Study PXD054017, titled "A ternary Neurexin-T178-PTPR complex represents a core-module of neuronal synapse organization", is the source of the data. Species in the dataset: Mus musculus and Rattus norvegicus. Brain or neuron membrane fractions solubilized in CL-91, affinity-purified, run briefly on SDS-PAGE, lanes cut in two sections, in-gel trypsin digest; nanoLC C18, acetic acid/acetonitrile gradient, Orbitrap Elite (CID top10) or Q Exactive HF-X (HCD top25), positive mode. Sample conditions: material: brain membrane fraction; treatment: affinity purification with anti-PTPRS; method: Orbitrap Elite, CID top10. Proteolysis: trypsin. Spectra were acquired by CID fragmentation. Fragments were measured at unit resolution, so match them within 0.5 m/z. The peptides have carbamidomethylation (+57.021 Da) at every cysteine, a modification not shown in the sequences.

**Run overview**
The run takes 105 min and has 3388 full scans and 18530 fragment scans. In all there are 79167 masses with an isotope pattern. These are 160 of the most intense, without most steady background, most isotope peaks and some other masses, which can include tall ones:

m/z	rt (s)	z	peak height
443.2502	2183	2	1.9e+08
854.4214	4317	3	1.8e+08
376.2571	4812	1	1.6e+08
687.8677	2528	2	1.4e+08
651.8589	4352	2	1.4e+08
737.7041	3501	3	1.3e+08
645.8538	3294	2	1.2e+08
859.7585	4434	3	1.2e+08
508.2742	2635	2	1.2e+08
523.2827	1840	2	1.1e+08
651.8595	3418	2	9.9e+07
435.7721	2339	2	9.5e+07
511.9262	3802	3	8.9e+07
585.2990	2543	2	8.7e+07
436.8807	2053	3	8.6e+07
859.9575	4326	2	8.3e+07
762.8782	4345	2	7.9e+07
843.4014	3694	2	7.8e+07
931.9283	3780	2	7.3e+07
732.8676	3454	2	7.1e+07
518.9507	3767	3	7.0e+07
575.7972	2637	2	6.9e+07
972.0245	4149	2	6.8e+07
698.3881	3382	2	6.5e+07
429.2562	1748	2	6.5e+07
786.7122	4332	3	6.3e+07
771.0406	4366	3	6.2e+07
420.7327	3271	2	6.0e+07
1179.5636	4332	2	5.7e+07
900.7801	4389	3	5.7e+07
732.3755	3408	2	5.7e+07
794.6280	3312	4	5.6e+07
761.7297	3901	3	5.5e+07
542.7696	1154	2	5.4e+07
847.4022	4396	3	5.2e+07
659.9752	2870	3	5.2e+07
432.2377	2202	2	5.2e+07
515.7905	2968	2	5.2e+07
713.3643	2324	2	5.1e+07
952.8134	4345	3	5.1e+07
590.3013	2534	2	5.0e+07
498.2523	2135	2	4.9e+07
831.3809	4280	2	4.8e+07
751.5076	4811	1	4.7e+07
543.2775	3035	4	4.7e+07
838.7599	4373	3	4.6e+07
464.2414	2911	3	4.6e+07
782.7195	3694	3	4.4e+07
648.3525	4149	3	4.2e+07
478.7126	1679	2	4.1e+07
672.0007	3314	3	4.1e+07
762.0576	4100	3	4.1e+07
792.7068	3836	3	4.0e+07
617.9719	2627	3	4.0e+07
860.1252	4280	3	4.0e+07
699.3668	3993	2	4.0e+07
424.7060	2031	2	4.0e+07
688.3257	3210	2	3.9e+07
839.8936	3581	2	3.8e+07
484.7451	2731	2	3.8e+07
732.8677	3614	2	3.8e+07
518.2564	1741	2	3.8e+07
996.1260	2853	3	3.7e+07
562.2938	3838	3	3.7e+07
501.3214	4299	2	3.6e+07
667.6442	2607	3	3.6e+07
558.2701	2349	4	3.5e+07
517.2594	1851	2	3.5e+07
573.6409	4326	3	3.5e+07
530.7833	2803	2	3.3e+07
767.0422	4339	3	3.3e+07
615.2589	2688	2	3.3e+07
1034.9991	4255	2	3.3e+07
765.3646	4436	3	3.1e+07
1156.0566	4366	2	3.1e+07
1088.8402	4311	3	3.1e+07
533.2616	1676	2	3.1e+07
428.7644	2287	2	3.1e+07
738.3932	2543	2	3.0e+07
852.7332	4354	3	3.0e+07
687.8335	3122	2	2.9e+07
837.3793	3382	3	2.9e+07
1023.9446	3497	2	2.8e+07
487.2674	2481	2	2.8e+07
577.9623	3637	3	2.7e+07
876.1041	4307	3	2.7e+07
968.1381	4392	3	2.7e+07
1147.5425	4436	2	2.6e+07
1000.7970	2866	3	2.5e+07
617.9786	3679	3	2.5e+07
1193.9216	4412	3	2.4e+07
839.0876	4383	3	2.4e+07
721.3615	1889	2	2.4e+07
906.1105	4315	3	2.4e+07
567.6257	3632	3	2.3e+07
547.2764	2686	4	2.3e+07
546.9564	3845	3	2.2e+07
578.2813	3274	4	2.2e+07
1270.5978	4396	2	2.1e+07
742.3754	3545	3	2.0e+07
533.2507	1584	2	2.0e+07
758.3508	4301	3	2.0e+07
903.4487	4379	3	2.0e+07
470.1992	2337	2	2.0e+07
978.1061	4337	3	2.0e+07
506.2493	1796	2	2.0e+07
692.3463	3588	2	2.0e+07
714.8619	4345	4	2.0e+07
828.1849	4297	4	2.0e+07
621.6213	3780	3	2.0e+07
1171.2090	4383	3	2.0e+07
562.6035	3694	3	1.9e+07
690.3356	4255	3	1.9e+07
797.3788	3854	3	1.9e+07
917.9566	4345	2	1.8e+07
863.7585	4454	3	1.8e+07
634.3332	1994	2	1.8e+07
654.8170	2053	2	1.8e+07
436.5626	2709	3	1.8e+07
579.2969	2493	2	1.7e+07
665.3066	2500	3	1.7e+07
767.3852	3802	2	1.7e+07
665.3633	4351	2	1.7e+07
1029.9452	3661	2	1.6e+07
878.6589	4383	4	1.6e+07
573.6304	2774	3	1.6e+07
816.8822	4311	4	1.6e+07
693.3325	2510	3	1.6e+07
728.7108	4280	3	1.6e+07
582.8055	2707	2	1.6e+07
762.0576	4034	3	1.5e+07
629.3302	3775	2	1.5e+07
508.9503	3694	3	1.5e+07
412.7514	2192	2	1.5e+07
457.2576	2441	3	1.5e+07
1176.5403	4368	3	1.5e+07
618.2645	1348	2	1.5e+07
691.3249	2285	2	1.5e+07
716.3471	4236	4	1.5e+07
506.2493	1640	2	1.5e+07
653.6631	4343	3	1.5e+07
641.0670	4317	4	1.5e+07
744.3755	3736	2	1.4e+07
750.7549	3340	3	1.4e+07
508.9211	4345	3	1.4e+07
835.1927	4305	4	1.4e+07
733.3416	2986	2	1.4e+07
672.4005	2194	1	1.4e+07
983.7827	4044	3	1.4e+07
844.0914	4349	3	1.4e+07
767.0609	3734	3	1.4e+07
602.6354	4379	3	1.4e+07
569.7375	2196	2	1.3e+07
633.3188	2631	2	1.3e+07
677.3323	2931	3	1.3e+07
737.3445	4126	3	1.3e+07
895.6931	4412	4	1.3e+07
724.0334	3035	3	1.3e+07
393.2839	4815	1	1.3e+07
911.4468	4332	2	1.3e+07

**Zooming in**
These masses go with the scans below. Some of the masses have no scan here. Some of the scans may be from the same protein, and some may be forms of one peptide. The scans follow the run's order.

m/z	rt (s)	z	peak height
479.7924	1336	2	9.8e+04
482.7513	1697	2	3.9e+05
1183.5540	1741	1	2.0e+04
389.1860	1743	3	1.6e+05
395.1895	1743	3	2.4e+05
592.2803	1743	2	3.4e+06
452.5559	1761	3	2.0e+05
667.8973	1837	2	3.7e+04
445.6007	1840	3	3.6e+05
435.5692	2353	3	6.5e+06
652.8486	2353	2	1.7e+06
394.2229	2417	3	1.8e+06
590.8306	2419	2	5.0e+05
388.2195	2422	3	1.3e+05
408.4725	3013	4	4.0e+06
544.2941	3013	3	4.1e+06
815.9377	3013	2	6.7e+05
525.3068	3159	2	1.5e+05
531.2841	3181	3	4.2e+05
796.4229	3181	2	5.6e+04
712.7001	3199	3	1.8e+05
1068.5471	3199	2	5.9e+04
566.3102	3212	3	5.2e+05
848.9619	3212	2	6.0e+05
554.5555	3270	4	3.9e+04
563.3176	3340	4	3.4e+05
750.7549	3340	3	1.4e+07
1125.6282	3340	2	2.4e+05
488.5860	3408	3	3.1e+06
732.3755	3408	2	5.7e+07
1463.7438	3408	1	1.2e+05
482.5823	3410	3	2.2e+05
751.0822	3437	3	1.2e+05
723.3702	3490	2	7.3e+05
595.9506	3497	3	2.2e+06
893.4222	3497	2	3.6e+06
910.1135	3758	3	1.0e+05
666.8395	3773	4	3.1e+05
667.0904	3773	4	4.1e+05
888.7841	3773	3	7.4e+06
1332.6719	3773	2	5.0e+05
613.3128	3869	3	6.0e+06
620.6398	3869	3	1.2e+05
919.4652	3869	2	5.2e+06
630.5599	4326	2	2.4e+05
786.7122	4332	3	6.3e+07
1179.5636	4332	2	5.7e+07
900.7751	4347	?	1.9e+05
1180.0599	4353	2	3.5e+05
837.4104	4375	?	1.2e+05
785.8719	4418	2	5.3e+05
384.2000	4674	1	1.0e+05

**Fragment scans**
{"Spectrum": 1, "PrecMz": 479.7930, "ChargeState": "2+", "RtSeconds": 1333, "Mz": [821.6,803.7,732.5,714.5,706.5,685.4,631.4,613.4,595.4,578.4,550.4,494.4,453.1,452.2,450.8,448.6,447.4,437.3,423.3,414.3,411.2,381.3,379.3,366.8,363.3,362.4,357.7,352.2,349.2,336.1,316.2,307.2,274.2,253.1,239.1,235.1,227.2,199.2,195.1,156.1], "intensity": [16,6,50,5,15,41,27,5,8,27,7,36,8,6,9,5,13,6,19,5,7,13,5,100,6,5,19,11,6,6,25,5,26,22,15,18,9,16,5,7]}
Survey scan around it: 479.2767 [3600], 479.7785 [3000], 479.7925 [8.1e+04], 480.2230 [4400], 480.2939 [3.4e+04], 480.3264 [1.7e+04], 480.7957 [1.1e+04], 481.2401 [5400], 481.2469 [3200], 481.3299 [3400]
Labelled peaks: [(156.1, "y1 +H"), (253.1, "y2 +P"), (381.3, "y3 +K"), (494.4, "y4 +L"), (631.4, "y5 +H"), (316.2, "y5^2"), (732.5, "y6 +T"), (366.8, "y6^2"), (423.3, "y7^2 +I"), (227.2, "b2 +LI"), (578.4, "b5 +THL"), (706.5, "b6 +K"), (803.7, "b7 +P"), (235.1, "y2-18"), (363.3, "y3-18"), (613.4, "y5-18"), (714.5, "y6-18"), (357.7, "y6-18^2"), (414.3, "y7-18^2"), (447.4, "b4-18"), (199.2, "a2"), (437.3, "a4"), (550.4, "a5")]
Best match: LITHLKPH (0.99)

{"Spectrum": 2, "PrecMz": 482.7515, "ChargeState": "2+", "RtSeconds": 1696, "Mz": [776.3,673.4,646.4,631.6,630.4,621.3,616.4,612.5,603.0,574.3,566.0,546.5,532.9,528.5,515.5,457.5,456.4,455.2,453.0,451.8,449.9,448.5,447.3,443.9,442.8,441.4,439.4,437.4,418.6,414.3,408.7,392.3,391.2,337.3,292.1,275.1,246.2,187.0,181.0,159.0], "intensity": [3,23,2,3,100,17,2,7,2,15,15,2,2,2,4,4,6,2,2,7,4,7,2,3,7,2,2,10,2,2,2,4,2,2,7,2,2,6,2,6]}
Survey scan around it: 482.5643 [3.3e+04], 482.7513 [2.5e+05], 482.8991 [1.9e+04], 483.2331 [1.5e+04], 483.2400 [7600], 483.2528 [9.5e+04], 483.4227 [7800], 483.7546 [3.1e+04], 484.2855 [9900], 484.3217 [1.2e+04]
Labelled peaks: [(437.4, "y3 +YVR"), (574.3, "y4 +H"), (673.4, "y5 +V"), (292.1, "b2 +YQ"), (275.1, "b2-17")]
Best match: YQVHYVR (0.85)

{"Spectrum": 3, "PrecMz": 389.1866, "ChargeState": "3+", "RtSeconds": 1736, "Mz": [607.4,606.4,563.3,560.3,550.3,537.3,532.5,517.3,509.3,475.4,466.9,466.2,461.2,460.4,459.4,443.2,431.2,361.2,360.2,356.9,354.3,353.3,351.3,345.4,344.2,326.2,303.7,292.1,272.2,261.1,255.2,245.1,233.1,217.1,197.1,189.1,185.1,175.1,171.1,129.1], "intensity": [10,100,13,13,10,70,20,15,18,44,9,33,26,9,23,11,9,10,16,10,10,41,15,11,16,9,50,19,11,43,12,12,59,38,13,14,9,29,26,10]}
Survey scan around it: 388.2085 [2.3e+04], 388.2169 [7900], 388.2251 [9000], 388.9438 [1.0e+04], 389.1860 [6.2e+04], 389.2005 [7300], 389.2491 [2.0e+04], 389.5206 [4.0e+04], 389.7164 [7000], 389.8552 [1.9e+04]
Labelled peaks: [(175.1, "y1 +R"), (272.2, "y2 +P"), (185.1, "y3^2 +P"), (509.3, "y5 +S(-h2o)A"), (606.4, "y6 +P"), (303.7, "y6^2"), (353.3, "y7^2 +V"), (475.4, "y9^2 +ED"), (217.1, "b2 +TD"), (461.2, "b4 +ED"), (560.3, "b5 +V"), (351.3, "y3-18"), (443.2, "b4-18"), (189.1, "a2"), (255.2, "y5^2 or y2-17"), (607.4, "y6+i")]
Best match: TDEDVPS(-h2o)APPR (0.85)

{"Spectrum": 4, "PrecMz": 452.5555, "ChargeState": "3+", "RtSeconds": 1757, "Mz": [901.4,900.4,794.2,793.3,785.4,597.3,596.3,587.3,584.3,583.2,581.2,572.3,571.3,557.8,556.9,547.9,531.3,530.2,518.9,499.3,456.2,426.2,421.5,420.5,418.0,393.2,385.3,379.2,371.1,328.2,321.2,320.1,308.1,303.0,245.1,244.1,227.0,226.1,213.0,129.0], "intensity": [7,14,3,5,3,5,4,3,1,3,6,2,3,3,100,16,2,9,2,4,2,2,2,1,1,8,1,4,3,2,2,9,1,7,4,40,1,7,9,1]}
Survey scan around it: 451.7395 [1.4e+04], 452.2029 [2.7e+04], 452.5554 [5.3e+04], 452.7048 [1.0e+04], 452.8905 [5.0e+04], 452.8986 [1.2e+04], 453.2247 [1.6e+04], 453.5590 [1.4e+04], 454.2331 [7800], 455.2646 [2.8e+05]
Labelled peaks: [(244.1, "y2 +PK"), (456.2, "y4 +PD"), (571.3, "y5 +D"), (518.9, "y10^2"), (320.1, "b2 +YR"), (530.2, "b4 +PL"), (587.3, "b5 +G"), (785.4, "b7 +S(-h2o)E"), (393.2, "b7^2"), (900.4, "b8 +D"), (499.3, "b9^2 +P"), (556.9, "b10^2 +D"), (226.1, "y2-18"), (303.0, "b2-17"), (547.9, "b10-18^2"), (596.3, "b11-18^2"), (531.3, "b4+i"), (901.4, "b8+i")]
Best match: YRPLGS(-h2o)EDPDPK (0.55); else YRPLGSE(-h2o)DPDPK (0.30)

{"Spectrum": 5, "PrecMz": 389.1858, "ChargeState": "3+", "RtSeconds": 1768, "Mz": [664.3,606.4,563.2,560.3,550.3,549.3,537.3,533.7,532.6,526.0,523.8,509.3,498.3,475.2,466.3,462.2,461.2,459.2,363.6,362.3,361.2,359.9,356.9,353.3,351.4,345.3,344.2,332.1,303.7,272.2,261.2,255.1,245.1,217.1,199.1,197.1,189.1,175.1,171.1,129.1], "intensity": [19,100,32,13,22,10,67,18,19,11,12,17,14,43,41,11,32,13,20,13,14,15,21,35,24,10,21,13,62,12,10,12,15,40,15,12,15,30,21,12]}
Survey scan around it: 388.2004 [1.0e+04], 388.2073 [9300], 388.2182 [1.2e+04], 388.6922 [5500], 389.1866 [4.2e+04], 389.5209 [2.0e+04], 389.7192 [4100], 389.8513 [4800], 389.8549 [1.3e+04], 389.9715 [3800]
The same precursor as scan 3. Shared peaks include scan 3's b5, y1, y2, y5, y6, y6^2, y7^2 and y9^2.
Labelled peaks: [(175.1, "y1 +R"), (272.2, "y2 +P"), (509.3, "y5 +S(-h2o)AP"), (606.4, "y6 +P"), (303.7, "y6^2"), (353.3, "y7^2 +V"), (475.2, "y9^2 +ED"), (217.1, "b2 +TD"), (461.2, "b4 +ED"), (560.3, "b5 +V"), (363.6, "b7^2 +PS(-h2o)"), (199.1, "b2-18"), (189.1, "a2"), (255.1, "y5^2 or y2-17"), (462.2, "b4+i")]
Best match: TDEDVPS(-h2o)APPR (0.85)

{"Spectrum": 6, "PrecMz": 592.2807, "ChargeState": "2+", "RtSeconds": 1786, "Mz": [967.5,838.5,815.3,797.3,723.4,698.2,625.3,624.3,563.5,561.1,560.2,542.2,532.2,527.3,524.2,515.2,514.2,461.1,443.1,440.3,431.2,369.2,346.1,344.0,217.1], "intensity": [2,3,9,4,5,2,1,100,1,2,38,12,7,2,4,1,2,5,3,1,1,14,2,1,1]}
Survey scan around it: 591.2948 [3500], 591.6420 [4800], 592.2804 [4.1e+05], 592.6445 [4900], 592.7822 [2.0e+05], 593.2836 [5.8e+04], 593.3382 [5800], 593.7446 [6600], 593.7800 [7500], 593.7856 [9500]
Relative to scan 3, the neutral mass is about 18.01 Da heavier. Shared peaks include that scan's b2, b4 and b5. Moved by the same mass: scan 3's y6 to 624.3.
Labelled peaks: [(369.2, "y3 +PPR"), (440.3, "y4 +A"), (624.3, "y6 +PS"), (723.4, "y7 +V"), (838.5, "y8 +D"), (967.5, "y9 +E"), (217.1, "b2 +TD"), (346.1, "b3 +E"), (461.1, "b4 +D"), (560.2, "b5 +V"), (815.3, "b8 +PSA"), (443.1, "b4-18"), (542.2, "b5-18"), (797.3, "b8-18"), (532.2, "a5"), (561.1, "b5+i"), (625.3, "y6+i")]
Best match: TDEDVPSAPPR (0.99)

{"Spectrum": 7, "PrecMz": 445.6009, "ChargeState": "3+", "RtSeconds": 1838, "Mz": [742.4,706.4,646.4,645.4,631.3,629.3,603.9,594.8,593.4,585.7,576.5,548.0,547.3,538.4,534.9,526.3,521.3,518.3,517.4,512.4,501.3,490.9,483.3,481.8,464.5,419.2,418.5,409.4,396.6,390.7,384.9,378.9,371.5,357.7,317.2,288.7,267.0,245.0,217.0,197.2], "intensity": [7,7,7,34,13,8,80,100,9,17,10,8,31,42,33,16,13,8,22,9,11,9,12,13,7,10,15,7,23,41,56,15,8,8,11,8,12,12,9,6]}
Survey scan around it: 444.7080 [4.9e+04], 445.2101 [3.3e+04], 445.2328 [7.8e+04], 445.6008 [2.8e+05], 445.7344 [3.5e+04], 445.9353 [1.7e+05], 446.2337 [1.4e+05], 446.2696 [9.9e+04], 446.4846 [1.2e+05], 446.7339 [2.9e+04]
Labelled peaks: [(267.0, "y2 +TF"), (501.3, "y4 +PH"), (629.3, "y5 +K"), (742.4, "y6 +L"), (490.9, "y8^2 +TH"), (547.3, "y9^2 +I"), (603.9, "y10^2 +L"), (593.4, "b5"), (706.4, "b6 +L"), (534.9, "b9^2 +KPH"), (585.7, "b10^2 +T"), (390.7, "b10^3"), (483.3, "y4-18"), (576.5, "b10-18^2")]
Best match: KLITHLKPHTF (0.99)

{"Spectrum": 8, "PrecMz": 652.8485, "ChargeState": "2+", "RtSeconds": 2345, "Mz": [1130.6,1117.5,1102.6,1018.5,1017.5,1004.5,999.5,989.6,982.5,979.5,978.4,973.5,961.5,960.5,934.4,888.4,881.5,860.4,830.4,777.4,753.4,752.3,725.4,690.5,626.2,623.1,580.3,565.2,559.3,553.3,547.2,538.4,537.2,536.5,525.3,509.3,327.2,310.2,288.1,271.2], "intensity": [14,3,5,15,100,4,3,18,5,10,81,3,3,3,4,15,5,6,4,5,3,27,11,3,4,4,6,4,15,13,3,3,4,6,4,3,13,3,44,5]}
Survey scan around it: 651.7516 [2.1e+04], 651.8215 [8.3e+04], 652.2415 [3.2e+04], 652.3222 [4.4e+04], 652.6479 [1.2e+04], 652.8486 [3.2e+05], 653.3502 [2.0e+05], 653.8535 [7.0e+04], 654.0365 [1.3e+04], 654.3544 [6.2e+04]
Labelled peaks: [(288.1, "y2 +LR"), (580.3, "y4 +YE"), (752.3, "y6 +TA"), (881.5, "y7 +E"), (978.4, "y8 +P"), (327.2, "b3 +GLR"), (553.3, "b5 +PE"), (725.4, "b7 +TA"), (888.4, "b8 +Y"), (1017.5, "b9 +E"), (509.3, "b9^2"), (1130.6, "b10 +L"), (271.2, "y2-17"), (960.5, "y8-18"), (961.5, "y8-17"), (1117.5, "y9-17"), (310.2, "b3-17"), (999.5, "b9-18"), (525.3, "a5"), (860.4, "a8"), (989.6, "a9"), (1102.6, "a10"), (753.4, "y6+i"), (979.5, "y8+i"), (1018.5, "b9+i")]
Best match: GLRPETAYELR (0.99)

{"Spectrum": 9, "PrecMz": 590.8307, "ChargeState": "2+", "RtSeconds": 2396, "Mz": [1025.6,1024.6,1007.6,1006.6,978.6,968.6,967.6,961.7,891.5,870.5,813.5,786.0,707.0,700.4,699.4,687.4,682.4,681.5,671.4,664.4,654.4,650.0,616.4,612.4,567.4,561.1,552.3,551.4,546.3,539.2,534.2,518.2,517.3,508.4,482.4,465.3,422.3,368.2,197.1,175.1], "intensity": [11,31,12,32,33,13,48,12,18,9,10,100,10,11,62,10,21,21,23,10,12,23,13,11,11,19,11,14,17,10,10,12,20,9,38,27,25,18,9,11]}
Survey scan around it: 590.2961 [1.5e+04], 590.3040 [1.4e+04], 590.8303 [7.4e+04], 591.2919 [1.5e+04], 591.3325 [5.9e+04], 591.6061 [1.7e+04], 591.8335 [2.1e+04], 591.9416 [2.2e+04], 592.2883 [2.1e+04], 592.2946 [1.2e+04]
Labelled peaks: [(175.1, "y1 +R"), (482.4, "y4 +PPL"), (813.5, "y7 +PFS"), (870.5, "y8 +G"), (967.6, "y9 +P"), (1024.6, "y10 +G"), (368.2, "b4"), (465.3, "b5 +P"), (612.4, "b6 +F"), (699.4, "b7 +S"), (1006.6, "b10 +PPL"), (197.1, "b2-17"), (682.4, "b7-17"), (671.4, "a7"), (978.6, "a10"), (700.4, "b7+i"), (968.6, "y9+i"), (1025.6, "y10+i")]
Best match: RGPGPFSPPLR (0.99)

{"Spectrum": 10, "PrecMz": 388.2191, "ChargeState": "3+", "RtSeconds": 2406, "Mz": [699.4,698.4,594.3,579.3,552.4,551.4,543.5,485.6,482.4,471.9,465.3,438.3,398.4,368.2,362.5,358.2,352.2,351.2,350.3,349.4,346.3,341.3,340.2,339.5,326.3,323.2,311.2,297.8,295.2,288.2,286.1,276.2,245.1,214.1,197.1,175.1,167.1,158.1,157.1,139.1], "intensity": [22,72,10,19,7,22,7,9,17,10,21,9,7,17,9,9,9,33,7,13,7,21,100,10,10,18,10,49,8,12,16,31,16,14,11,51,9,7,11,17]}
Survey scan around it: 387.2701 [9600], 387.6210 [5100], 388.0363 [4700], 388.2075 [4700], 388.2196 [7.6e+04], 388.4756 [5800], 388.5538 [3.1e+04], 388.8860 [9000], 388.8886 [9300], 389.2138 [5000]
Against scan 9, this peptide measures about 18.01 Da lighter. Shared peaks include that scan's b4, b5, y1 and y4.
Labelled peaks: [(175.1, "y1 +R"), (288.2, "y2 +L"), (482.4, "y4 +PP"), (551.4, "y5 +S(-h2o)"), (276.2, "y5^2"), (698.4, "y6 +F"), (398.4, "y7^2 +P"), (214.1, "b2 +RG"), (311.2, "b3 +P"), (368.2, "b4 +G"), (465.3, "b5 +P"), (438.3, "b9^2"), (157.1, "y1-18"), (197.1, "b2-17"), (351.2, "b4-17"), (594.3, "b6-18"), (297.8, "b6-18^2"), (340.2, "a4"), (352.2, "b4-17+i"), (552.4, "y5+i"), (699.4, "y6+i")]
Best match: RGPGPFS(-h2o)PPLR (0.80)

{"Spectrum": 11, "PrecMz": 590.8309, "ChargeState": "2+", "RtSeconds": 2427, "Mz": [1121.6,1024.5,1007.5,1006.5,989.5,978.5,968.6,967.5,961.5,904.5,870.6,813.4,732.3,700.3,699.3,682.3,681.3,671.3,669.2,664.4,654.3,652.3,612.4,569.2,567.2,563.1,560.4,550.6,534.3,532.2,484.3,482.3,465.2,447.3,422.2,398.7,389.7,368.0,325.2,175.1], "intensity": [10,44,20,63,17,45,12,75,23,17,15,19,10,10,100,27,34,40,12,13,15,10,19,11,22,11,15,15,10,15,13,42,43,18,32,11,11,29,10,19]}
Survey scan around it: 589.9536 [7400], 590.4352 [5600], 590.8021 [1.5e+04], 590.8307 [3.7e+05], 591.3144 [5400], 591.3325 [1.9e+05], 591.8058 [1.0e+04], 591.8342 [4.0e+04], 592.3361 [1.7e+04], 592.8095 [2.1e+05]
The same precursor as scan 9. Recurring here: scan 9's b7, b10, y1, y4, y7, y8, y9 and y10.
Labelled peaks: [(175.1, "y1 +R"), (482.3, "y4 +PPL"), (569.2, "y5 +S"), (813.4, "y7 +PF"), (870.6, "y8 +G"), (967.5, "y9 +P"), (484.3, "y9^2"), (1024.5, "y10 +G"), (368.0, "b4"), (465.2, "b5 +P"), (612.4, "b6 +F"), (699.3, "b7 +S"), (1006.5, "b10 +PPL"), (681.3, "b7-18"), (989.5, "b10-17"), (447.3, "b5-18 or b9^2"), (700.3, "b7+i"), (968.6, "y9+i")]
Best match: RGPGPFSPPLR (0.99)

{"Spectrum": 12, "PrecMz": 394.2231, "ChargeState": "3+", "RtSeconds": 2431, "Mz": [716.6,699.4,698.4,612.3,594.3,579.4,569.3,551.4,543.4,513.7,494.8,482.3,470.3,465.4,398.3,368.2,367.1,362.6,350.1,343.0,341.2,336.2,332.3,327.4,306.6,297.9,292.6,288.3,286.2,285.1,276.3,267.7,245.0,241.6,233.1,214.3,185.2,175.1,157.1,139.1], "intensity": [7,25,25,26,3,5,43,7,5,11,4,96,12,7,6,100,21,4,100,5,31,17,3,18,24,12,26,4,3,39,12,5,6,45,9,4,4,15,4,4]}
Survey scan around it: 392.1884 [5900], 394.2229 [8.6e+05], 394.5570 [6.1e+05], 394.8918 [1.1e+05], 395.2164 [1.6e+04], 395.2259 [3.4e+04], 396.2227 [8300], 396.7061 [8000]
The same neutral mass as scan 11, at another charge and at about the same time. The peaks in common include that scan's b4, b6, b7, y1, y4 and y5.
Labelled peaks: [(175.1, "y1 +R"), (288.3, "y2 +L"), (482.3, "y4 +PP"), (241.6, "y4^2"), (569.3, "y5 +S"), (285.1, "y5^2"), (214.3, "b2 +RG"), (368.2, "b4 +PG"), (233.1, "b5^2 +P"), (612.3, "b6 +F"), (306.6, "b6^2"), (699.4, "b7 +S"), (350.1, "b7^2"), (157.1, "y1-18"), (551.4, "y5-18"), (276.3, "y5-18^2"), (698.4, "y6-18"), (398.3, "y7-18^2"), (594.3, "b6-18"), (297.9, "b6-18^2"), (341.2, "b7-18^2"), (494.8, "b10-18^2")]
Best match: RGPGPFSPPLR (0.99)

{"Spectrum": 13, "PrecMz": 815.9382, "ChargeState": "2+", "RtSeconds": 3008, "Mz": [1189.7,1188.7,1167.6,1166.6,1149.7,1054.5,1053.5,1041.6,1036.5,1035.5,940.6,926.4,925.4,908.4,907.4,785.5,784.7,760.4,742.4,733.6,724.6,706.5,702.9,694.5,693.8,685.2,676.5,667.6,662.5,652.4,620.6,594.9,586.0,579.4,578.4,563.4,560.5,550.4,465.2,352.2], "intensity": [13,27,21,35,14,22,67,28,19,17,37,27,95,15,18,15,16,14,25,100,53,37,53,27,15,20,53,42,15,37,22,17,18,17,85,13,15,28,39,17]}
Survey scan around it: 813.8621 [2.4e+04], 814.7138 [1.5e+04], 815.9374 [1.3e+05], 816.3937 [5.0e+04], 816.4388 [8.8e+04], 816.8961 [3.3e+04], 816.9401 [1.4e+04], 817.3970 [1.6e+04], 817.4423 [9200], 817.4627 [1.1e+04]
Relative to scan 1, the neutral mass is about 672.29 Da heavier. Shared peaks include scan 1's b5 and b6. Moved by the same mass, divided by the ion's charge: scan 1's y2 to 925.4 (y7 here), y3 to 1053.5 (y8 here), y4 to 1166.6 (y9 here), y5^2 to 652.4 (y10^2 here), y6^2 to 702.9 (y11^2 here).
Labelled peaks: [(925.4, "y7"), (1053.5, "y8 +K"), (1166.6, "y9 +L"), (652.4, "y10^2 +H"), (702.9, "y11^2 +T"), (465.2, "b4"), (578.4, "b5 +L"), (706.5, "b6 +K"), (940.6, "b8 +PH"), (1041.6, "b9 +T"), (1188.7, "b10 +F"), (594.9, "b10^2"), (676.5, "b11^2 +Y"), (733.6, "b12^2 +N"), (907.4, "y7-18"), (1035.5, "y8-18"), (1036.5, "y8-17"), (560.5, "b5-18"), (550.4, "a5"), (579.4, "b5+i"), (926.4, "y7+i"), (1054.5, "y8+i"), (1167.6, "y9+i"), (1189.7, "b10+i")]
Best match: LITHLKPHTFYNF (0.99)

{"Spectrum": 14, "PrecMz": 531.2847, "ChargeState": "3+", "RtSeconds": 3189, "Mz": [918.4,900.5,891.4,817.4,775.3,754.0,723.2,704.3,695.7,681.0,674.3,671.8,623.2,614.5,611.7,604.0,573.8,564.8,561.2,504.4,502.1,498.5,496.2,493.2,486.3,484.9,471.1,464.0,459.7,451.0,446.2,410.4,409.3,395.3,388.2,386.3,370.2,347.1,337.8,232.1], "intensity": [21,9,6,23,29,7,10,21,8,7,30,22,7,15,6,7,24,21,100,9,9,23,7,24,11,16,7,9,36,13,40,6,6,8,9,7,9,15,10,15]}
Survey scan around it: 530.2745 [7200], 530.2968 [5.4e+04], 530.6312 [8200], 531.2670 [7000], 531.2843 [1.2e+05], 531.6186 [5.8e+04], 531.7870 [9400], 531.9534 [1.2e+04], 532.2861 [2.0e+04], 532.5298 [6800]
Labelled peaks: [(232.1, "y2 +GR"), (347.1, "y3 +D"), (446.2, "y4 +V"), (561.2, "y5 +D"), (674.3, "y6 +L"), (337.8, "y6^2"), (775.3, "y7 +T"), (388.2, "y7^2"), (611.7, "y11^2"), (370.2, "b3 +KIQ"), (704.3, "b6 +YNG"), (817.4, "b7 +L"), (409.3, "b7^2"), (918.4, "b8 +T"), (459.7, "b8^2"), (573.8, "b10^2 +LD"), (623.2, "b11^2 +V"), (681.0, "b12^2 +D"), (900.5, "b8-18"), (564.8, "b10-18^2"), (614.5, "b11-18^2"), (671.8, "b12-18^2")]
Best match: KIQYNGLTLDVDGR (0.99)

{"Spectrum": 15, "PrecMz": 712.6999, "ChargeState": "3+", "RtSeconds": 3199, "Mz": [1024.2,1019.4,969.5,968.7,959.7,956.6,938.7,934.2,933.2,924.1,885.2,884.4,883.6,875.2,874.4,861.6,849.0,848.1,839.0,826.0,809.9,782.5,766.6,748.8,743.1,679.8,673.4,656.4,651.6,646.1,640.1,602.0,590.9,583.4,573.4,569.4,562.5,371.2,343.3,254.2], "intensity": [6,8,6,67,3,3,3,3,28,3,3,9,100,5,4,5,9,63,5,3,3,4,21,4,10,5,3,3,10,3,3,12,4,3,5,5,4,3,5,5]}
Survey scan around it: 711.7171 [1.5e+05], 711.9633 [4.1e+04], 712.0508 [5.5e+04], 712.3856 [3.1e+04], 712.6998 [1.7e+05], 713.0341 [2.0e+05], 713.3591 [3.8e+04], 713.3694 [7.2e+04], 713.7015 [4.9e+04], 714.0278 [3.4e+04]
Labelled peaks: [(569.4, "y5"), (656.4, "y6 +S"), (562.5, "y11^2"), (590.9, "y12^2 +G"), (766.6, "y15^2 +TE(na)V"), (848.1, "y16^2 +Y"), (883.6, "y17^2 +A"), (933.2, "y18^2 +V"), (968.7, "y19^2 +A"), (1019.4, "y20^2 +T"), (371.2, "b4"), (956.6, "b9"), (254.2, "b3-18")]
Best match: VTAVAYTEVGPGPESSPVVVR + a sodium ion in place of a proton (+21.982 Da) (site open) (0.90)

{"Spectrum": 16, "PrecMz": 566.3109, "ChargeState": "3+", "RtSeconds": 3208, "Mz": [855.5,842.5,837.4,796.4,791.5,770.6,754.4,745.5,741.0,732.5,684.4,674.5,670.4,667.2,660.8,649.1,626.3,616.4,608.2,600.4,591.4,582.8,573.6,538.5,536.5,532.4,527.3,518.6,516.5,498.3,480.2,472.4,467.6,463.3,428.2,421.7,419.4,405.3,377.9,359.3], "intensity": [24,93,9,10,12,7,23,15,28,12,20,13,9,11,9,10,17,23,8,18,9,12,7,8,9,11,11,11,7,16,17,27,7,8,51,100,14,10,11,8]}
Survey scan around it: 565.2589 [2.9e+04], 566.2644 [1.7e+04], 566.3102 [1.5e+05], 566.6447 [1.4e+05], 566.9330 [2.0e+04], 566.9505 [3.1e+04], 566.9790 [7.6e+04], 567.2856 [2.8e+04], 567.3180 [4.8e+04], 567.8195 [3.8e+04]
Labelled peaks: [(359.3, "y3 +LAR"), (472.4, "y4 +L"), (616.4, "y6 +GS"), (745.5, "y7 +E"), (842.5, "y8 +P"), (421.7, "y8^2"), (536.5, "y10^2 +QT"), (600.4, "y11^2 +Q"), (498.3, "b5"), (626.3, "b6 +Q"), (754.4, "b7 +Q"), (855.5, "b8 +T"), (428.2, "b8^2"), (463.3, "y9-18^2"), (837.4, "b8-18"), (419.4, "b8-18^2"), (467.6, "b9-18^2"), (532.4, "b10-18^2")]
Best match: PTLSVQQTPEGSLLAR (0.99)

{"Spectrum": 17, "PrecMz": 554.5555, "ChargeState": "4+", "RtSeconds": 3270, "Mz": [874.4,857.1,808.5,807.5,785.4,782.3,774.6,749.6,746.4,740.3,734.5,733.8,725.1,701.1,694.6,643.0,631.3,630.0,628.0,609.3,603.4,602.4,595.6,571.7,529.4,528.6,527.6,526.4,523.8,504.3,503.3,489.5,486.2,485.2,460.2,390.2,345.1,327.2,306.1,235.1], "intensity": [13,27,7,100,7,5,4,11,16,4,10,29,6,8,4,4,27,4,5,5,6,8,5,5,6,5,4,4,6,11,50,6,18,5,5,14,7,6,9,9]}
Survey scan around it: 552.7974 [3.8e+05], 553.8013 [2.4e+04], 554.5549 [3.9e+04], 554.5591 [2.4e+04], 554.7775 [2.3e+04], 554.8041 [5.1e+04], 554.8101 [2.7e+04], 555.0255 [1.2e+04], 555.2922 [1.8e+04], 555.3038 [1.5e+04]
Labelled peaks: [(390.2, "y3 +TNR"), (503.3, "y4 +L"), (602.4, "y5 +V"), (749.6, "y6 +F"), (733.8, "b12^2"), (807.5, "b13^2 +F"), (857.1, "b14^2 +V"), (485.2, "y4-18"), (486.2, "y4-17"), (746.4, "y12-18^2"), (504.3, "y4+i")]
Best match: LITHLKPHTFYN(deam)FVLTNR (0.60)

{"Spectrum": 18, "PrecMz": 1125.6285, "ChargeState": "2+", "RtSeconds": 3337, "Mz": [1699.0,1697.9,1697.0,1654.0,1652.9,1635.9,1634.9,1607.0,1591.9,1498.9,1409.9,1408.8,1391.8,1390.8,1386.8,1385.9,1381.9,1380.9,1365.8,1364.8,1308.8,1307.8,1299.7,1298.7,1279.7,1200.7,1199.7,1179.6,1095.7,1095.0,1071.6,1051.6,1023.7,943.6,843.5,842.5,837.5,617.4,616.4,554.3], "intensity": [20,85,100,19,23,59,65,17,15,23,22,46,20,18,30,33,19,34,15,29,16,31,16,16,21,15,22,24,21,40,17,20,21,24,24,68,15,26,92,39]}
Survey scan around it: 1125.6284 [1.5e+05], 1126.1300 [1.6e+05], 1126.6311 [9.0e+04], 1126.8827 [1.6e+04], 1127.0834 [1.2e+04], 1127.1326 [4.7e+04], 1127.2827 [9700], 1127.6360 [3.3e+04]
Against scan 16, the neutral mass is about 553.33 Da heavier. Recurring here: that scan's y6 and y8. Shifted by that mass: that scan's b5 to 1051.6 (b11 here), b6 to 1179.6 (b12 here), b7 to 1307.8 (b13 here), b8 to 1408.8 (b14 here), y7 to 1298.7 (y12 here).
Labelled peaks: [(616.4, "y6"), (842.5, "y8 +PE"), (943.6, "y9 +T"), (1071.6, "y10 +Q"), (1199.7, "y11 +Q"), (1298.7, "y12 +V"), (1385.9, "y13 +S"), (1498.9, "y14 +L"), (1697.0, "y16 +PT"), (554.3, "b6"), (1051.6, "b11"), (1179.6, "b12 +Q"), (1307.8, "b13 +Q"), (1408.8, "b14 +T"), (1634.9, "b16 +PE"), (1390.8, "b14-18"), (1391.8, "b14-17"), (837.5, "a9"), (1023.7, "a11"), (1279.7, "a13"), (617.4, "y6+i"), (843.5, "y8+i"), (1200.7, "y11+i"), (1299.7, "y12+i"), (1308.8, "b13+i"), (1386.8, "y13+i"), (1409.9, "b14+i"), (1635.9, "b16+i"), (1697.9, "y16+i")]
Best match: GAVLGRPTLSVQQTPEGSLLAR (0.90)

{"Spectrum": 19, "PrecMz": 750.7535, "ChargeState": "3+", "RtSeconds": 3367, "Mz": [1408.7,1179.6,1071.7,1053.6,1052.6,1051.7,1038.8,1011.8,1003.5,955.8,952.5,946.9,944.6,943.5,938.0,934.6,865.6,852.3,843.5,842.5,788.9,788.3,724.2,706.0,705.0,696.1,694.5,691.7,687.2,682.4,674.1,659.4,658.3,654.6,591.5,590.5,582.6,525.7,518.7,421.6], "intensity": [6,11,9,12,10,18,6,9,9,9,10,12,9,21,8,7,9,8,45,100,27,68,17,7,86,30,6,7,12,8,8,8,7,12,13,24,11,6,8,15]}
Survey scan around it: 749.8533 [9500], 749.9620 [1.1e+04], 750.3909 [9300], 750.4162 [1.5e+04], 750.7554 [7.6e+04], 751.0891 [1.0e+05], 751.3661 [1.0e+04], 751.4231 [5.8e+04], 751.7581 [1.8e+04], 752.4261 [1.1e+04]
The same neutral mass as scan 18, in a different charge state. Recurring here: scan 18's b11, b12, b14, y8, y9 and y10.
Labelled peaks: [(842.5, "y8"), (943.5, "y9 +T"), (1071.7, "y10 +Q"), (955.8, "y18^2"), (865.6, "b9"), (952.5, "b10 +S"), (1051.7, "b11 +V"), (1179.6, "b12 +Q"), (590.5, "b12^2"), (654.6, "b13^2 +Q"), (1408.7, "b14 +T"), (705.0, "b14^2"), (1038.8, "b21^2"), (934.6, "b10-18"), (696.1, "b14-18^2"), (843.5, "y8+i"), (944.6, "y9+i"), (1052.6, "b11+i")]
Best match: GAVLGRPTLSVQQTPEGSLLAR (0.99)

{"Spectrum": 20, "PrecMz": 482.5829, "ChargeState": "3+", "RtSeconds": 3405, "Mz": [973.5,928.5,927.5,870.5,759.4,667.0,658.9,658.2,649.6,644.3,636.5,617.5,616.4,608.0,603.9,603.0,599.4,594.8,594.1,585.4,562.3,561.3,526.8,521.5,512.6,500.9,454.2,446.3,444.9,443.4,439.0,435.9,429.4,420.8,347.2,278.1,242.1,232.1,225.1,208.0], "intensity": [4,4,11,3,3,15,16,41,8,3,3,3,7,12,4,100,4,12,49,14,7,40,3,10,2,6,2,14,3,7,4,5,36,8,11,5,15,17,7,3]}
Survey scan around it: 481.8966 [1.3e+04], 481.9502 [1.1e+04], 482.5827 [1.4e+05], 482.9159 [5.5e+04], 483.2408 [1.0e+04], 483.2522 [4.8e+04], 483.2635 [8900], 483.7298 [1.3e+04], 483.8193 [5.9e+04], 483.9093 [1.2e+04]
Compared with scan 14, the neutral mass is about 146.11 Da lighter. Shared peaks include that scan's y2, y3, y4 and y5. Shifted by that mass, divided by the ion's charge: that scan's b10^2 to 500.9 (b9^2 here), b12^2 to 608.0 (b11^2 here).
Labelled peaks: [(232.1, "y2 +GR"), (347.2, "y3 +D"), (446.3, "y4 +V"), (561.3, "y5 +D"), (870.5, "y8 +LT(-h2o)L"), (435.9, "y8^2"), (927.5, "y9 +G"), (521.5, "y10^2 +N"), (603.0, "y11^2 +Y"), (667.0, "y12^2 +Q"), (242.1, "b2 +IQ"), (443.4, "b8^2"), (500.9, "b9^2 +D"), (608.0, "b11^2 +VD"), (636.5, "b12^2 +G"), (225.1, "b2-17"), (562.3, "y5+i"), (928.5, "y9+i")]
Best match: IQYNGLT(-h2o)LDVDGR (0.85)

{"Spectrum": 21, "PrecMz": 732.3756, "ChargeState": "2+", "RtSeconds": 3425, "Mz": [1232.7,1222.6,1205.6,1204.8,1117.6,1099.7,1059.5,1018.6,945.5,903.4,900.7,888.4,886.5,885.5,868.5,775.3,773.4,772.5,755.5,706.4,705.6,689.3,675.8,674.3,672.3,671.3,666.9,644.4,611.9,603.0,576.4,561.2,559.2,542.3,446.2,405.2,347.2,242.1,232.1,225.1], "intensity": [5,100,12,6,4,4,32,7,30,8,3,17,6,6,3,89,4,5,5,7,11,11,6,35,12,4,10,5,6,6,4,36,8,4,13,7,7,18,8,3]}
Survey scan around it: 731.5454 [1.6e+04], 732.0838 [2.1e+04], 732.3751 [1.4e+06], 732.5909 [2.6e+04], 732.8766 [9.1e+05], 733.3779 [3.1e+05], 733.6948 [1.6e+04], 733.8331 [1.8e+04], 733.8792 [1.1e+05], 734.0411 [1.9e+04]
Compared with scan 20, this peptide measures about 18.01 Da heavier. Recurring here: scan 20's b2, y2, y3, y4 and y5. Moved by the same mass, divided by the ion's charge: scan 20's y8 to 888.4, y9 to 945.5, y11^2 to 611.9, y12^2 to 675.8.
Labelled peaks: [(232.1, "y2 +GR"), (347.2, "y3 +D"), (446.2, "y4 +V"), (561.2, "y5 +D"), (674.3, "y6 +L"), (775.3, "y7 +T"), (888.4, "y8 +L"), (945.5, "y9 +G"), (1059.5, "y10 +N"), (1222.6, "y11 +Y"), (611.9, "y11^2"), (675.8, "y12^2 +Q"), (242.1, "b2 +IQ"), (405.2, "b3 +Y"), (576.4, "b5 +NG"), (689.3, "b6 +L"), (903.4, "b8 +TL"), (1018.6, "b9 +D"), (1117.6, "b10 +V"), (1232.7, "b11 +D"), (1205.6, "y11-17"), (666.9, "y12-18^2"), (225.1, "b2-17"), (559.2, "b5-17"), (671.3, "b6-18"), (672.3, "b6-17"), (772.5, "b7-18"), (885.5, "b8-18")]
Best match: IQYNGLTLDVDGR (0.99)

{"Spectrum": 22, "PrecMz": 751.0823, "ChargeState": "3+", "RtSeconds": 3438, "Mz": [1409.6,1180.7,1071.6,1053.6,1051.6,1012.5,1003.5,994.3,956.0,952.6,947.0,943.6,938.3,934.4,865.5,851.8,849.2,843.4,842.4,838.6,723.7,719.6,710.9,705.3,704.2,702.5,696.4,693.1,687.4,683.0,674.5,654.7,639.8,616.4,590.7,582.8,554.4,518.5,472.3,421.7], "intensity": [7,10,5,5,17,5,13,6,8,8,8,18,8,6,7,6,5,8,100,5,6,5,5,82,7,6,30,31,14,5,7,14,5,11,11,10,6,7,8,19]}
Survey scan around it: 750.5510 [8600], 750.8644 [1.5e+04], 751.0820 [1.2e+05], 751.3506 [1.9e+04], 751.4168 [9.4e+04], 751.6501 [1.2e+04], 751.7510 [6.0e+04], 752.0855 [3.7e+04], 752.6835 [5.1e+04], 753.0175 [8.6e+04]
Compared with scan 18, the neutral mass is about 0.98 Da heavier. Recurring here: scan 18's b6, b11, y6, y8, y9 and y10.
Labelled peaks: [(472.3, "y4"), (616.4, "y6 +GS"), (842.4, "y8 +PE"), (421.7, "y8^2"), (943.6, "y9 +T"), (1071.6, "y10 +Q"), (956.0, "y18^2"), (1012.5, "y19^2 +L"), (554.4, "b6"), (865.5, "b9 +PTL"), (952.6, "b10 +S"), (1051.6, "b11 +V"), (1180.7, "b12 +Q(deam)"), (590.7, "b12^2"), (654.7, "b13^2 +Q"), (1409.6, "b14 +T"), (705.3, "b14^2"), (582.8, "b12-17^2"), (696.4, "b14-18^2"), (947.0, "b19^2 or y18-18^2"), (1003.5, "b20^2 or y19-18^2"), (843.4, "y8+i")]
Best match: GAVLGRPTLSVQ(deam)QTPEGSLLAR (0.95)

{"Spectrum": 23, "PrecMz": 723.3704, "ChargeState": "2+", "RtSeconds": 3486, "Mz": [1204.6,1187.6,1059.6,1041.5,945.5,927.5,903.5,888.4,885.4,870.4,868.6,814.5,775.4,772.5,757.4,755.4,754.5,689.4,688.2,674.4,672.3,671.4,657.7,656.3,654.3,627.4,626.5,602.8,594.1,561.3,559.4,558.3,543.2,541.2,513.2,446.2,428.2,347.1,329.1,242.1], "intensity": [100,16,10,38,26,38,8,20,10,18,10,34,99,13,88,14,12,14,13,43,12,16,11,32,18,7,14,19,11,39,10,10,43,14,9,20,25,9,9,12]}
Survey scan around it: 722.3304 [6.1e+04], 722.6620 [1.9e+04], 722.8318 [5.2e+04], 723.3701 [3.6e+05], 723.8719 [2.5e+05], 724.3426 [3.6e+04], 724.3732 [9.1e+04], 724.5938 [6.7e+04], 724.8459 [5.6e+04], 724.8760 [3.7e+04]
Labelled peaks: no ion series assigned
Best match: none found

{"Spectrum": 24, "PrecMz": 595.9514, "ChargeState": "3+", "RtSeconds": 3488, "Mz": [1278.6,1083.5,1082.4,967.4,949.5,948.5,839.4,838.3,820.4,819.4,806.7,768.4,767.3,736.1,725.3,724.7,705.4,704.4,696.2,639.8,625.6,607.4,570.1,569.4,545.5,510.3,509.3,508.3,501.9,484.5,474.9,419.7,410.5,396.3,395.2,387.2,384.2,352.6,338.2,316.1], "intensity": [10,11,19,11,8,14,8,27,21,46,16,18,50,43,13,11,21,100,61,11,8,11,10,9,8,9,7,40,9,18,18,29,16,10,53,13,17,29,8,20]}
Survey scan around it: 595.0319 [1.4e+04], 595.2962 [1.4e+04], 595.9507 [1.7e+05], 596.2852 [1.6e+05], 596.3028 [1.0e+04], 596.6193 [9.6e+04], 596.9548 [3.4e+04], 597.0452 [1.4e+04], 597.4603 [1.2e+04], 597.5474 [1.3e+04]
Labelled peaks: [(338.2, "y2 +YR"), (395.2, "y3 +G"), (508.3, "y4 +L"), (607.4, "y5 +V"), (704.4, "y6 +P"), (352.6, "y6^2"), (819.4, "y7 +D"), (948.5, "y8 +E"), (474.9, "y8^2"), (545.5, "y10^2 +AA"), (736.1, "y14^2"), (316.1, "b2 +WE"), (696.2, "b6"), (767.3, "b7 +A"), (384.2, "b7^2"), (838.3, "b8 +A"), (419.7, "b8^2"), (967.4, "b9 +E"), (484.5, "b9^2"), (1082.4, "b10 +D"), (1278.6, "b12 +PV"), (639.8, "b12^2"), (725.3, "b14^2 +LG"), (806.7, "b15^2 +Y"), (410.5, "y7^2 or b8-18^2"), (510.3, "y9^2 or b4"), (396.3, "y3+i"), (509.3, "y4+i"), (705.4, "y6+i"), (768.4, "b7+i"), (820.4, "y7+i"), (839.4, "b8+i"), (949.5, "y8+i"), (1083.5, "b10+i")]
Best match: WEPPADAAEDPVLGYR (0.99)

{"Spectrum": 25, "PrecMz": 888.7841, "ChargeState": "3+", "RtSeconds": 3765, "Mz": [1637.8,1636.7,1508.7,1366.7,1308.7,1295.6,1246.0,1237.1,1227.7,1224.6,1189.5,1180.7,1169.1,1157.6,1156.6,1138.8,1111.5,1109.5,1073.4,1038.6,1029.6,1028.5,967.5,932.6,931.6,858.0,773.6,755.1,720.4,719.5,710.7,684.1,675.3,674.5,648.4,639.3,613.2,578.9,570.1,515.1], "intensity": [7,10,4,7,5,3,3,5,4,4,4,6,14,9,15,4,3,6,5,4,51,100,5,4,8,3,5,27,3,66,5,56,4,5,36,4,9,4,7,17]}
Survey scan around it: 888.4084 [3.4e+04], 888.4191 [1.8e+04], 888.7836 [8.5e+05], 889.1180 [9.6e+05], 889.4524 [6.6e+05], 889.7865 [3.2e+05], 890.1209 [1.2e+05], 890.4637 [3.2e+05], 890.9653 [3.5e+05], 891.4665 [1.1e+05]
Labelled peaks: [(674.5, "y6"), (1028.5, "y10"), (515.1, "y10^2"), (1156.6, "y11 +Q"), (578.9, "y11^2"), (1227.7, "y12 +A"), (1169.1, "y24^2"), (1111.5, "b12"), (1224.6, "b13 +L"), (613.2, "b13^2"), (1295.6, "b14 +A"), (648.4, "b14^2"), (1366.7, "b15 +A"), (684.1, "b15^2"), (719.5, "b16^2 +A"), (1508.7, "b17 +A"), (755.1, "b17^2"), (1636.7, "b18 +Q"), (639.3, "b14-18^2"), (1029.6, "y10+i"), (1157.6, "y11+i"), (1637.8, "b18+i")]
Best match: EAGAPGPATETELAAAAQPGAETALTLR (0.90)

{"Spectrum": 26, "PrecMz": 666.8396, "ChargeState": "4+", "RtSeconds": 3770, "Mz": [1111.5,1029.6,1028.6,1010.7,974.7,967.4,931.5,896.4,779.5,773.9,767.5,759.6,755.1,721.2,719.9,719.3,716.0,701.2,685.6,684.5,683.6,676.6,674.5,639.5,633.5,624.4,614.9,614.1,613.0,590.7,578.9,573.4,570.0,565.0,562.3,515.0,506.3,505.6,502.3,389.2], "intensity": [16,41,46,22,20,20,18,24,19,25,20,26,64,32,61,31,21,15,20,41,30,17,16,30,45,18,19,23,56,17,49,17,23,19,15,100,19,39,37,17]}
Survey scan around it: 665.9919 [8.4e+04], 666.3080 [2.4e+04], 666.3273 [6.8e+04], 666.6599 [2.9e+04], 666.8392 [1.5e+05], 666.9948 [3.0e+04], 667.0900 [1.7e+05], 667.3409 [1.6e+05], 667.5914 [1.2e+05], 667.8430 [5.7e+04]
Same neutral mass as scan 25, at another charge and at about the same time. The peaks in common include that scan's b12, b16^2, b17^2, y6, y10, y10^2 and y11^2.
Labelled peaks: [(389.2, "y3 +TLR"), (502.3, "y4 +L"), (573.4, "y5 +A"), (674.5, "y6 +T"), (931.5, "y9 +GAE"), (1028.6, "y10 +P"), (515.0, "y10^2"), (578.9, "y11^2 +Q"), (721.2, "y15^2"), (1111.5, "b12"), (719.3, "b16^2"), (755.1, "b17^2 +A"), (562.3, "b7-18"), (639.5, "b14-18^2")]
Best match: EAGAPGPATETELAAAAQPGAETALTLR (0.90)

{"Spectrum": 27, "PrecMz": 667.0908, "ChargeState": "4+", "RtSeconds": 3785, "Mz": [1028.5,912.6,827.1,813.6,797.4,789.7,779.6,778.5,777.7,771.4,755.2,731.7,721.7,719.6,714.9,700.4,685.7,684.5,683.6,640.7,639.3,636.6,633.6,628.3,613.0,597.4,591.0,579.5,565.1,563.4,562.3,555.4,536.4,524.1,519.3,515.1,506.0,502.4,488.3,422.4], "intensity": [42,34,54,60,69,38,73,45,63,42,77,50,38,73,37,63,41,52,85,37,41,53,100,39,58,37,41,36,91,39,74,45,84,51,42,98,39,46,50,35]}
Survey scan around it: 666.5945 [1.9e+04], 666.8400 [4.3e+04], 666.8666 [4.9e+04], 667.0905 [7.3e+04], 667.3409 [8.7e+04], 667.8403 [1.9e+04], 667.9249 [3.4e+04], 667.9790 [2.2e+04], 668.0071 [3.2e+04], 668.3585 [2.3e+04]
Labelled peaks: [(502.4, "y4"), (1028.5, "y10"), (777.7, "y16^2"), (719.6, "b16^2"), (755.2, "b17^2 +A")]
Best match: EAGAPGPATETELAAAAQPGAETALTLR selected as M+1 (0.60)

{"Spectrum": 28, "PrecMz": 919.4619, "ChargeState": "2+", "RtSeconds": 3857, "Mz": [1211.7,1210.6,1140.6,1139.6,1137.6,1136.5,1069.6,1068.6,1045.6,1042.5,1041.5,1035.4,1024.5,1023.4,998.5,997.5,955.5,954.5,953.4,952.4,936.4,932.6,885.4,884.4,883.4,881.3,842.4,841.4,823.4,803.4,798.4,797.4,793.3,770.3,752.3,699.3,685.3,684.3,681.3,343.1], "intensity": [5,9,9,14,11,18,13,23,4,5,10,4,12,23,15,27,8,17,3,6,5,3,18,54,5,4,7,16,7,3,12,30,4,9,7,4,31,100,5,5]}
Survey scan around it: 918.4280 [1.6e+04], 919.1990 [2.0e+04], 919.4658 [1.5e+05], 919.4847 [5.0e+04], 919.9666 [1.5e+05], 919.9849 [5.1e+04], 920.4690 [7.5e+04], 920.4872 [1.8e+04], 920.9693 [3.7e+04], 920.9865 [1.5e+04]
Labelled peaks: [(343.1, "y3 +APR"), (684.3, "y6 +PED"), (797.4, "y7 +I"), (884.4, "y8 +S"), (997.5, "y9 +L"), (1068.6, "y10 +A"), (1139.6, "y11 +A"), (1210.6, "y12 +A"), (699.3, "b8"), (770.3, "b9 +A"), (841.4, "b10 +A"), (954.5, "b11 +L"), (1041.5, "b12 +S"), (681.3, "b8-18"), (752.3, "b9-18"), (823.4, "b10-18"), (936.4, "b11-18"), (1023.4, "b12-18"), (1136.5, "b13-18"), (685.3, "y6+i"), (798.4, "y7+i"), (842.4, "b10+i"), (885.4, "y8+i"), (955.5, "b11+i"), (998.5, "y9+i"), (1024.5, "b12-18+i"), (1042.5, "b12+i"), (1069.6, "y10+i"), (1137.6, "b13-18+i"), (1140.6, "y11+i"), (1211.7, "y12+i")]
Best match: AGLGEEAAAALSIPEDAPR (0.99)

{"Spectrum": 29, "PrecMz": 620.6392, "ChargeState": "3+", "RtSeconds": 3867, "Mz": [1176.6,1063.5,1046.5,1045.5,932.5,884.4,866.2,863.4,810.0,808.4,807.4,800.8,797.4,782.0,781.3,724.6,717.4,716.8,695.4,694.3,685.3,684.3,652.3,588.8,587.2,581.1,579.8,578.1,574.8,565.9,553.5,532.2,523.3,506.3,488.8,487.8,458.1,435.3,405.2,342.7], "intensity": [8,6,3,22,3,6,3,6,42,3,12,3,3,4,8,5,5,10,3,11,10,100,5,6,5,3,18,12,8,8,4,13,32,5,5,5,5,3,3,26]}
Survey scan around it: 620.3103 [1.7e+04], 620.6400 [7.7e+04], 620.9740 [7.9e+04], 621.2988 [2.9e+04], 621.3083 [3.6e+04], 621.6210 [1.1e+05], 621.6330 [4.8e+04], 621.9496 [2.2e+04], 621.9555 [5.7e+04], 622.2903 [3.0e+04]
Labelled peaks: no ion series assigned
Best match: none found

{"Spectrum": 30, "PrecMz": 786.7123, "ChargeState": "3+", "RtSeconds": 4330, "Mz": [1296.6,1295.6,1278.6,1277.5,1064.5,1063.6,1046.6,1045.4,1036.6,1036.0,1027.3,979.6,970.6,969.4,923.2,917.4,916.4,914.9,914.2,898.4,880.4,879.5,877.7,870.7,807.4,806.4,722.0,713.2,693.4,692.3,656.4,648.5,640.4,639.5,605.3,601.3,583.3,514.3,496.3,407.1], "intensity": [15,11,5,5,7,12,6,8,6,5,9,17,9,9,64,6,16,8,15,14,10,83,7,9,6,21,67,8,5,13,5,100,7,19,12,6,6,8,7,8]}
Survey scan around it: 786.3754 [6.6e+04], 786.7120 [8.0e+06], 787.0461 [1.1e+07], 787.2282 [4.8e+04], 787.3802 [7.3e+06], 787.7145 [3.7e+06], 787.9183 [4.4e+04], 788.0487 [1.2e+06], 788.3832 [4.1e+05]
Labelled peaks: [(407.1, "y3 +PYK"), (605.3, "y5 +PT"), (692.3, "y6 +S"), (806.4, "y7 +N"), (969.4, "y8 +Y"), (1295.6, "y11 +PDN"), (648.5, "y11^2"), (722.0, "y12^2 +F"), (879.5, "y14^2 +WE"), (923.2, "y15^2 +S"), (979.6, "y16^2 +L"), (1036.0, "y17^2 +L"), (514.3, "b5"), (601.3, "b6 +S"), (916.4, "b8 +WE"), (1063.6, "b9 +F"), (1277.5, "y11-18"), (970.6, "y16-18^2"), (496.3, "b5-18"), (583.3, "b6-18"), (898.4, "b8-18"), (1045.4, "b9-18"), (693.4, "y6+i"), (807.4, "y7+i"), (917.4, "b8+i"), (1046.6, "b9-18+i"), (1064.5, "b9+i"), (1278.6, "y11-18+i")]
Best match: TSVLLSWEFPDNYNSPTPYK (0.99)

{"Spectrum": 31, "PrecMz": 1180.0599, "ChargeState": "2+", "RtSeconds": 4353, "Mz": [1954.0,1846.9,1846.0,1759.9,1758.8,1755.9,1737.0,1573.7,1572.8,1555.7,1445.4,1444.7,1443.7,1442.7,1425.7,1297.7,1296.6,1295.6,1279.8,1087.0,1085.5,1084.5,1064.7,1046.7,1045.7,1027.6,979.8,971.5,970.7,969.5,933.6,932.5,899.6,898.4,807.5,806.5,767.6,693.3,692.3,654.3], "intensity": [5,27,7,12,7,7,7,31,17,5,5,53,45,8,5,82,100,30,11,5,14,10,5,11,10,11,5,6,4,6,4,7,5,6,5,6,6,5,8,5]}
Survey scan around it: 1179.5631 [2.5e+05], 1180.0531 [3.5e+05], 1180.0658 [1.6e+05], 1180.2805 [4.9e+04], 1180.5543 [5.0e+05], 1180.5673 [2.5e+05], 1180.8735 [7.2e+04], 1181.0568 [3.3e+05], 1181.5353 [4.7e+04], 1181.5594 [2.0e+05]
Relative to scan 30, the neutral mass is about 0.99 Da heavier. Shared peaks include that scan's y6, y7 and y8.
Labelled peaks: [(692.3, "y6"), (806.5, "y7 +N"), (969.5, "y8 +Y"), (1084.5, "y9 +N(deam)"), (1296.6, "y11 +PD"), (1443.7, "y12 +F"), (1572.8, "y13 +E"), (1758.8, "y14 +W"), (1279.8, "y11-17"), (1425.7, "y12-18"), (1555.7, "y13-17"), (1027.6, "y17-18^2"), (898.4, "b8-18"), (1045.7, "b9-18"), (1046.7, "b9-17"), (1737.0, "b15-18"), (970.7, "y8+i"), (1297.7, "y11+i")]
Best match: TSVLLSWEFPDN(deam)YNSPTPYK (0.50); else TSVLLSWEFPDNYN(deam)SPTPYK (0.45)

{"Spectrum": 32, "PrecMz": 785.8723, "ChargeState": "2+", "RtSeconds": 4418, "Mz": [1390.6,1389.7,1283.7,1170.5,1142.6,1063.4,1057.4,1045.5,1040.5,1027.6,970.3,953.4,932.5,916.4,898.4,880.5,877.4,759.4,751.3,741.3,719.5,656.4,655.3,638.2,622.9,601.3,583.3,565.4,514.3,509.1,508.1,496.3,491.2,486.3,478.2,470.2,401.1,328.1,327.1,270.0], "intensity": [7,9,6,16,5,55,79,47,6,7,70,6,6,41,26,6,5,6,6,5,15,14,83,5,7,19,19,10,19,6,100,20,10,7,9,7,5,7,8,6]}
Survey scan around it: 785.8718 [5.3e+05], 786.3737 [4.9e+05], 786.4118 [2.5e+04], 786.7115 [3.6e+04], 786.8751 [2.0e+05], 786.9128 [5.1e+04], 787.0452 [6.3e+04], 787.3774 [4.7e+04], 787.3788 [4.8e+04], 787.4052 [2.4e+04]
Compared with scan 30, this peptide measures about 787.39 Da lighter. Shared peaks include scan 30's b5, b6, b8 and b9. Moved by the same mass: that scan's y11 to 508.1 (y4 here).
Labelled peaks: [(508.1, "y4"), (655.3, "y5 +F"), (970.3, "y7 +WE"), (1057.4, "y8 +S"), (1170.5, "y9 +L"), (1283.7, "y10 +L"), (401.1, "b4"), (514.3, "b5 +L"), (601.3, "b6 +S"), (916.4, "b8 +WE"), (1063.4, "b9 +F"), (1389.7, "b12 +PDN"), (491.2, "y4-17"), (638.2, "y5-17"), (953.4, "y7-17"), (270.0, "b3-18"), (496.3, "b5-18"), (583.3, "b6-18"), (898.4, "b8-18"), (1045.5, "b9-18"), (1142.6, "b10-18"), (486.3, "a5"), (759.4, "a7"), (509.1, "y4+i"), (656.4, "y5+i"), (1390.6, "b12+i")]
Best match: TSVLLSWEFPDNY (0.99)

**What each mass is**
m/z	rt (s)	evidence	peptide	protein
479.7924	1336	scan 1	LITHLKPH	Ptprs
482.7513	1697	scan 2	YQVHYVR	Ptprs
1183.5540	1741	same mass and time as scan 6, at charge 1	TDEDVPSAPPR	Ptprs
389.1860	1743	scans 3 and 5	TDEDVPS(-h2o)APPR	Ptprs
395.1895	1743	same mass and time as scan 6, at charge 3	TDEDVPSAPPR	Ptprs
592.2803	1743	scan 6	TDEDVPSAPPR	Ptprs
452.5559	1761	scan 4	YRPLGS(-h2o)EDPDPK (site uncertain)	Ptprs
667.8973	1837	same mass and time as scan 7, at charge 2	KLITHLKPHTF	Ptprs
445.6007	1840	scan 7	KLITHLKPHTF	Ptprs
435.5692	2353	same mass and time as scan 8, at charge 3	GLRPETAYELR	Ptprs
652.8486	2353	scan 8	GLRPETAYELR	Ptprs
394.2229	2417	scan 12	RGPGPFSPPLR	Ptprs
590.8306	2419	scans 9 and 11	RGPGPFSPPLR	Ptprs
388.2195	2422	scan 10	RGPGPFS(-h2o)PPLR (uncertain)	Ptprs, if the peptide is right
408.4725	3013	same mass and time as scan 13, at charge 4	LITHLKPHTFYNF	Ptprs
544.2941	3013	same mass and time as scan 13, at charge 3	LITHLKPHTFYNF	Ptprs
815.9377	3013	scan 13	LITHLKPHTFYNF	Ptprs
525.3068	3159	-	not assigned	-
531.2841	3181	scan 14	KIQYNGLTLDVDGR	Ptprs
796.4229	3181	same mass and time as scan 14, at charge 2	KIQYNGLTLDVDGR	Ptprs
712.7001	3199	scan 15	VTAVAYTEVGPGPESSPVVVR plus a sodium ion in place of a proton (+21.982 Da), site not determined	Ptprs
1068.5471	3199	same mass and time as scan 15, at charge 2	VTAVAYTEVGPGPESSPVVVR + a sodium ion in place of a proton (+21.982 Da) (site open)	Ptprs
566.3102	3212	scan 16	PTLSVQQTPEGSLLAR	Ptprs
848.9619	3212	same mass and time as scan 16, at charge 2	PTLSVQQTPEGSLLAR	Ptprs
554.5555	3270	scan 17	LITHLKPHTFYN(deam)FVLTNR (uncertain)	Ptprs, if the peptide is right
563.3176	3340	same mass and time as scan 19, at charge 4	GAVLGRPTLSVQQTPEGSLLAR	Ptprs
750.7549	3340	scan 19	GAVLGRPTLSVQQTPEGSLLAR	Ptprs
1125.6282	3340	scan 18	GAVLGRPTLSVQQTPEGSLLAR	Ptprs
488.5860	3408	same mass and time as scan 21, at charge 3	IQYNGLTLDVDGR	Ptprs
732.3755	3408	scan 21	IQYNGLTLDVDGR	Ptprs
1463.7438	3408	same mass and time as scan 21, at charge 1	IQYNGLTLDVDGR	Ptprs
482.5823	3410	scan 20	IQYNGLT(-h2o)LDVDGR	Ptprs
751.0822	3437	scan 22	GAVLGRPTLSVQ(deam)QTPEGSLLAR	Ptprs
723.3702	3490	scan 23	not assigned	-
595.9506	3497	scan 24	WEPPADAAEDPVLGYR	Ptprs
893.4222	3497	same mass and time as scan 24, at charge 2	WEPPADAAEDPVLGYR	Ptprs
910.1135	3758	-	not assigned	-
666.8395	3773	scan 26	EAGAPGPATETELAAAAQPGAETALTLR	Ptprs
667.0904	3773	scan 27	EAGAPGPATETELAAAAQPGAETALTLR selected as M+1 (uncertain)	Ptprs, if the peptide is right
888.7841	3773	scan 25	EAGAPGPATETELAAAAQPGAETALTLR	Ptprs
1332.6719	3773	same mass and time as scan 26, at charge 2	EAGAPGPATETELAAAAQPGAETALTLR	Ptprs
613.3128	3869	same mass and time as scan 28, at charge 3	AGLGEEAAAALSIPEDAPR	Ptprs
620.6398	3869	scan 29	not assigned	-
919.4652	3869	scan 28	AGLGEEAAAALSIPEDAPR	Ptprs
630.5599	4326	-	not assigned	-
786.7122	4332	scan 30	TSVLLSWEFPDNYNSPTPYK	Ptprs
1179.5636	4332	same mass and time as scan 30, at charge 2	TSVLLSWEFPDNYNSPTPYK	Ptprs
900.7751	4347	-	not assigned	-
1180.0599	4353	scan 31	TSVLLSWEFPDN(deam)YNSPTPYK (site uncertain)	Ptprs
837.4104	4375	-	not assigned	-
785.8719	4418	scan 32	TSVLLSWEFPDNY	Ptprs
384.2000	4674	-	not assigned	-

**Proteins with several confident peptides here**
- Scans 1, 2, 3, 4, 5, 6, 7, 8, 9, 11, 12, 13, 14, 15, 16, 18, 19, 20, 21, 22, 24, 25, 26, 28, 30, 31 and 32: 18 peptides of Receptor-type tyrosine-protein phosphatase S (Ptprs, B0V2N1, Mus musculus). These scans cover residues 645-656, 681-712, 743-749, 808-845, 887-905, 947-985, 992-1002, 1023-1055 and 1059-1072 of its 1907 residues. Scans 10, 17 and 27 may belong here too.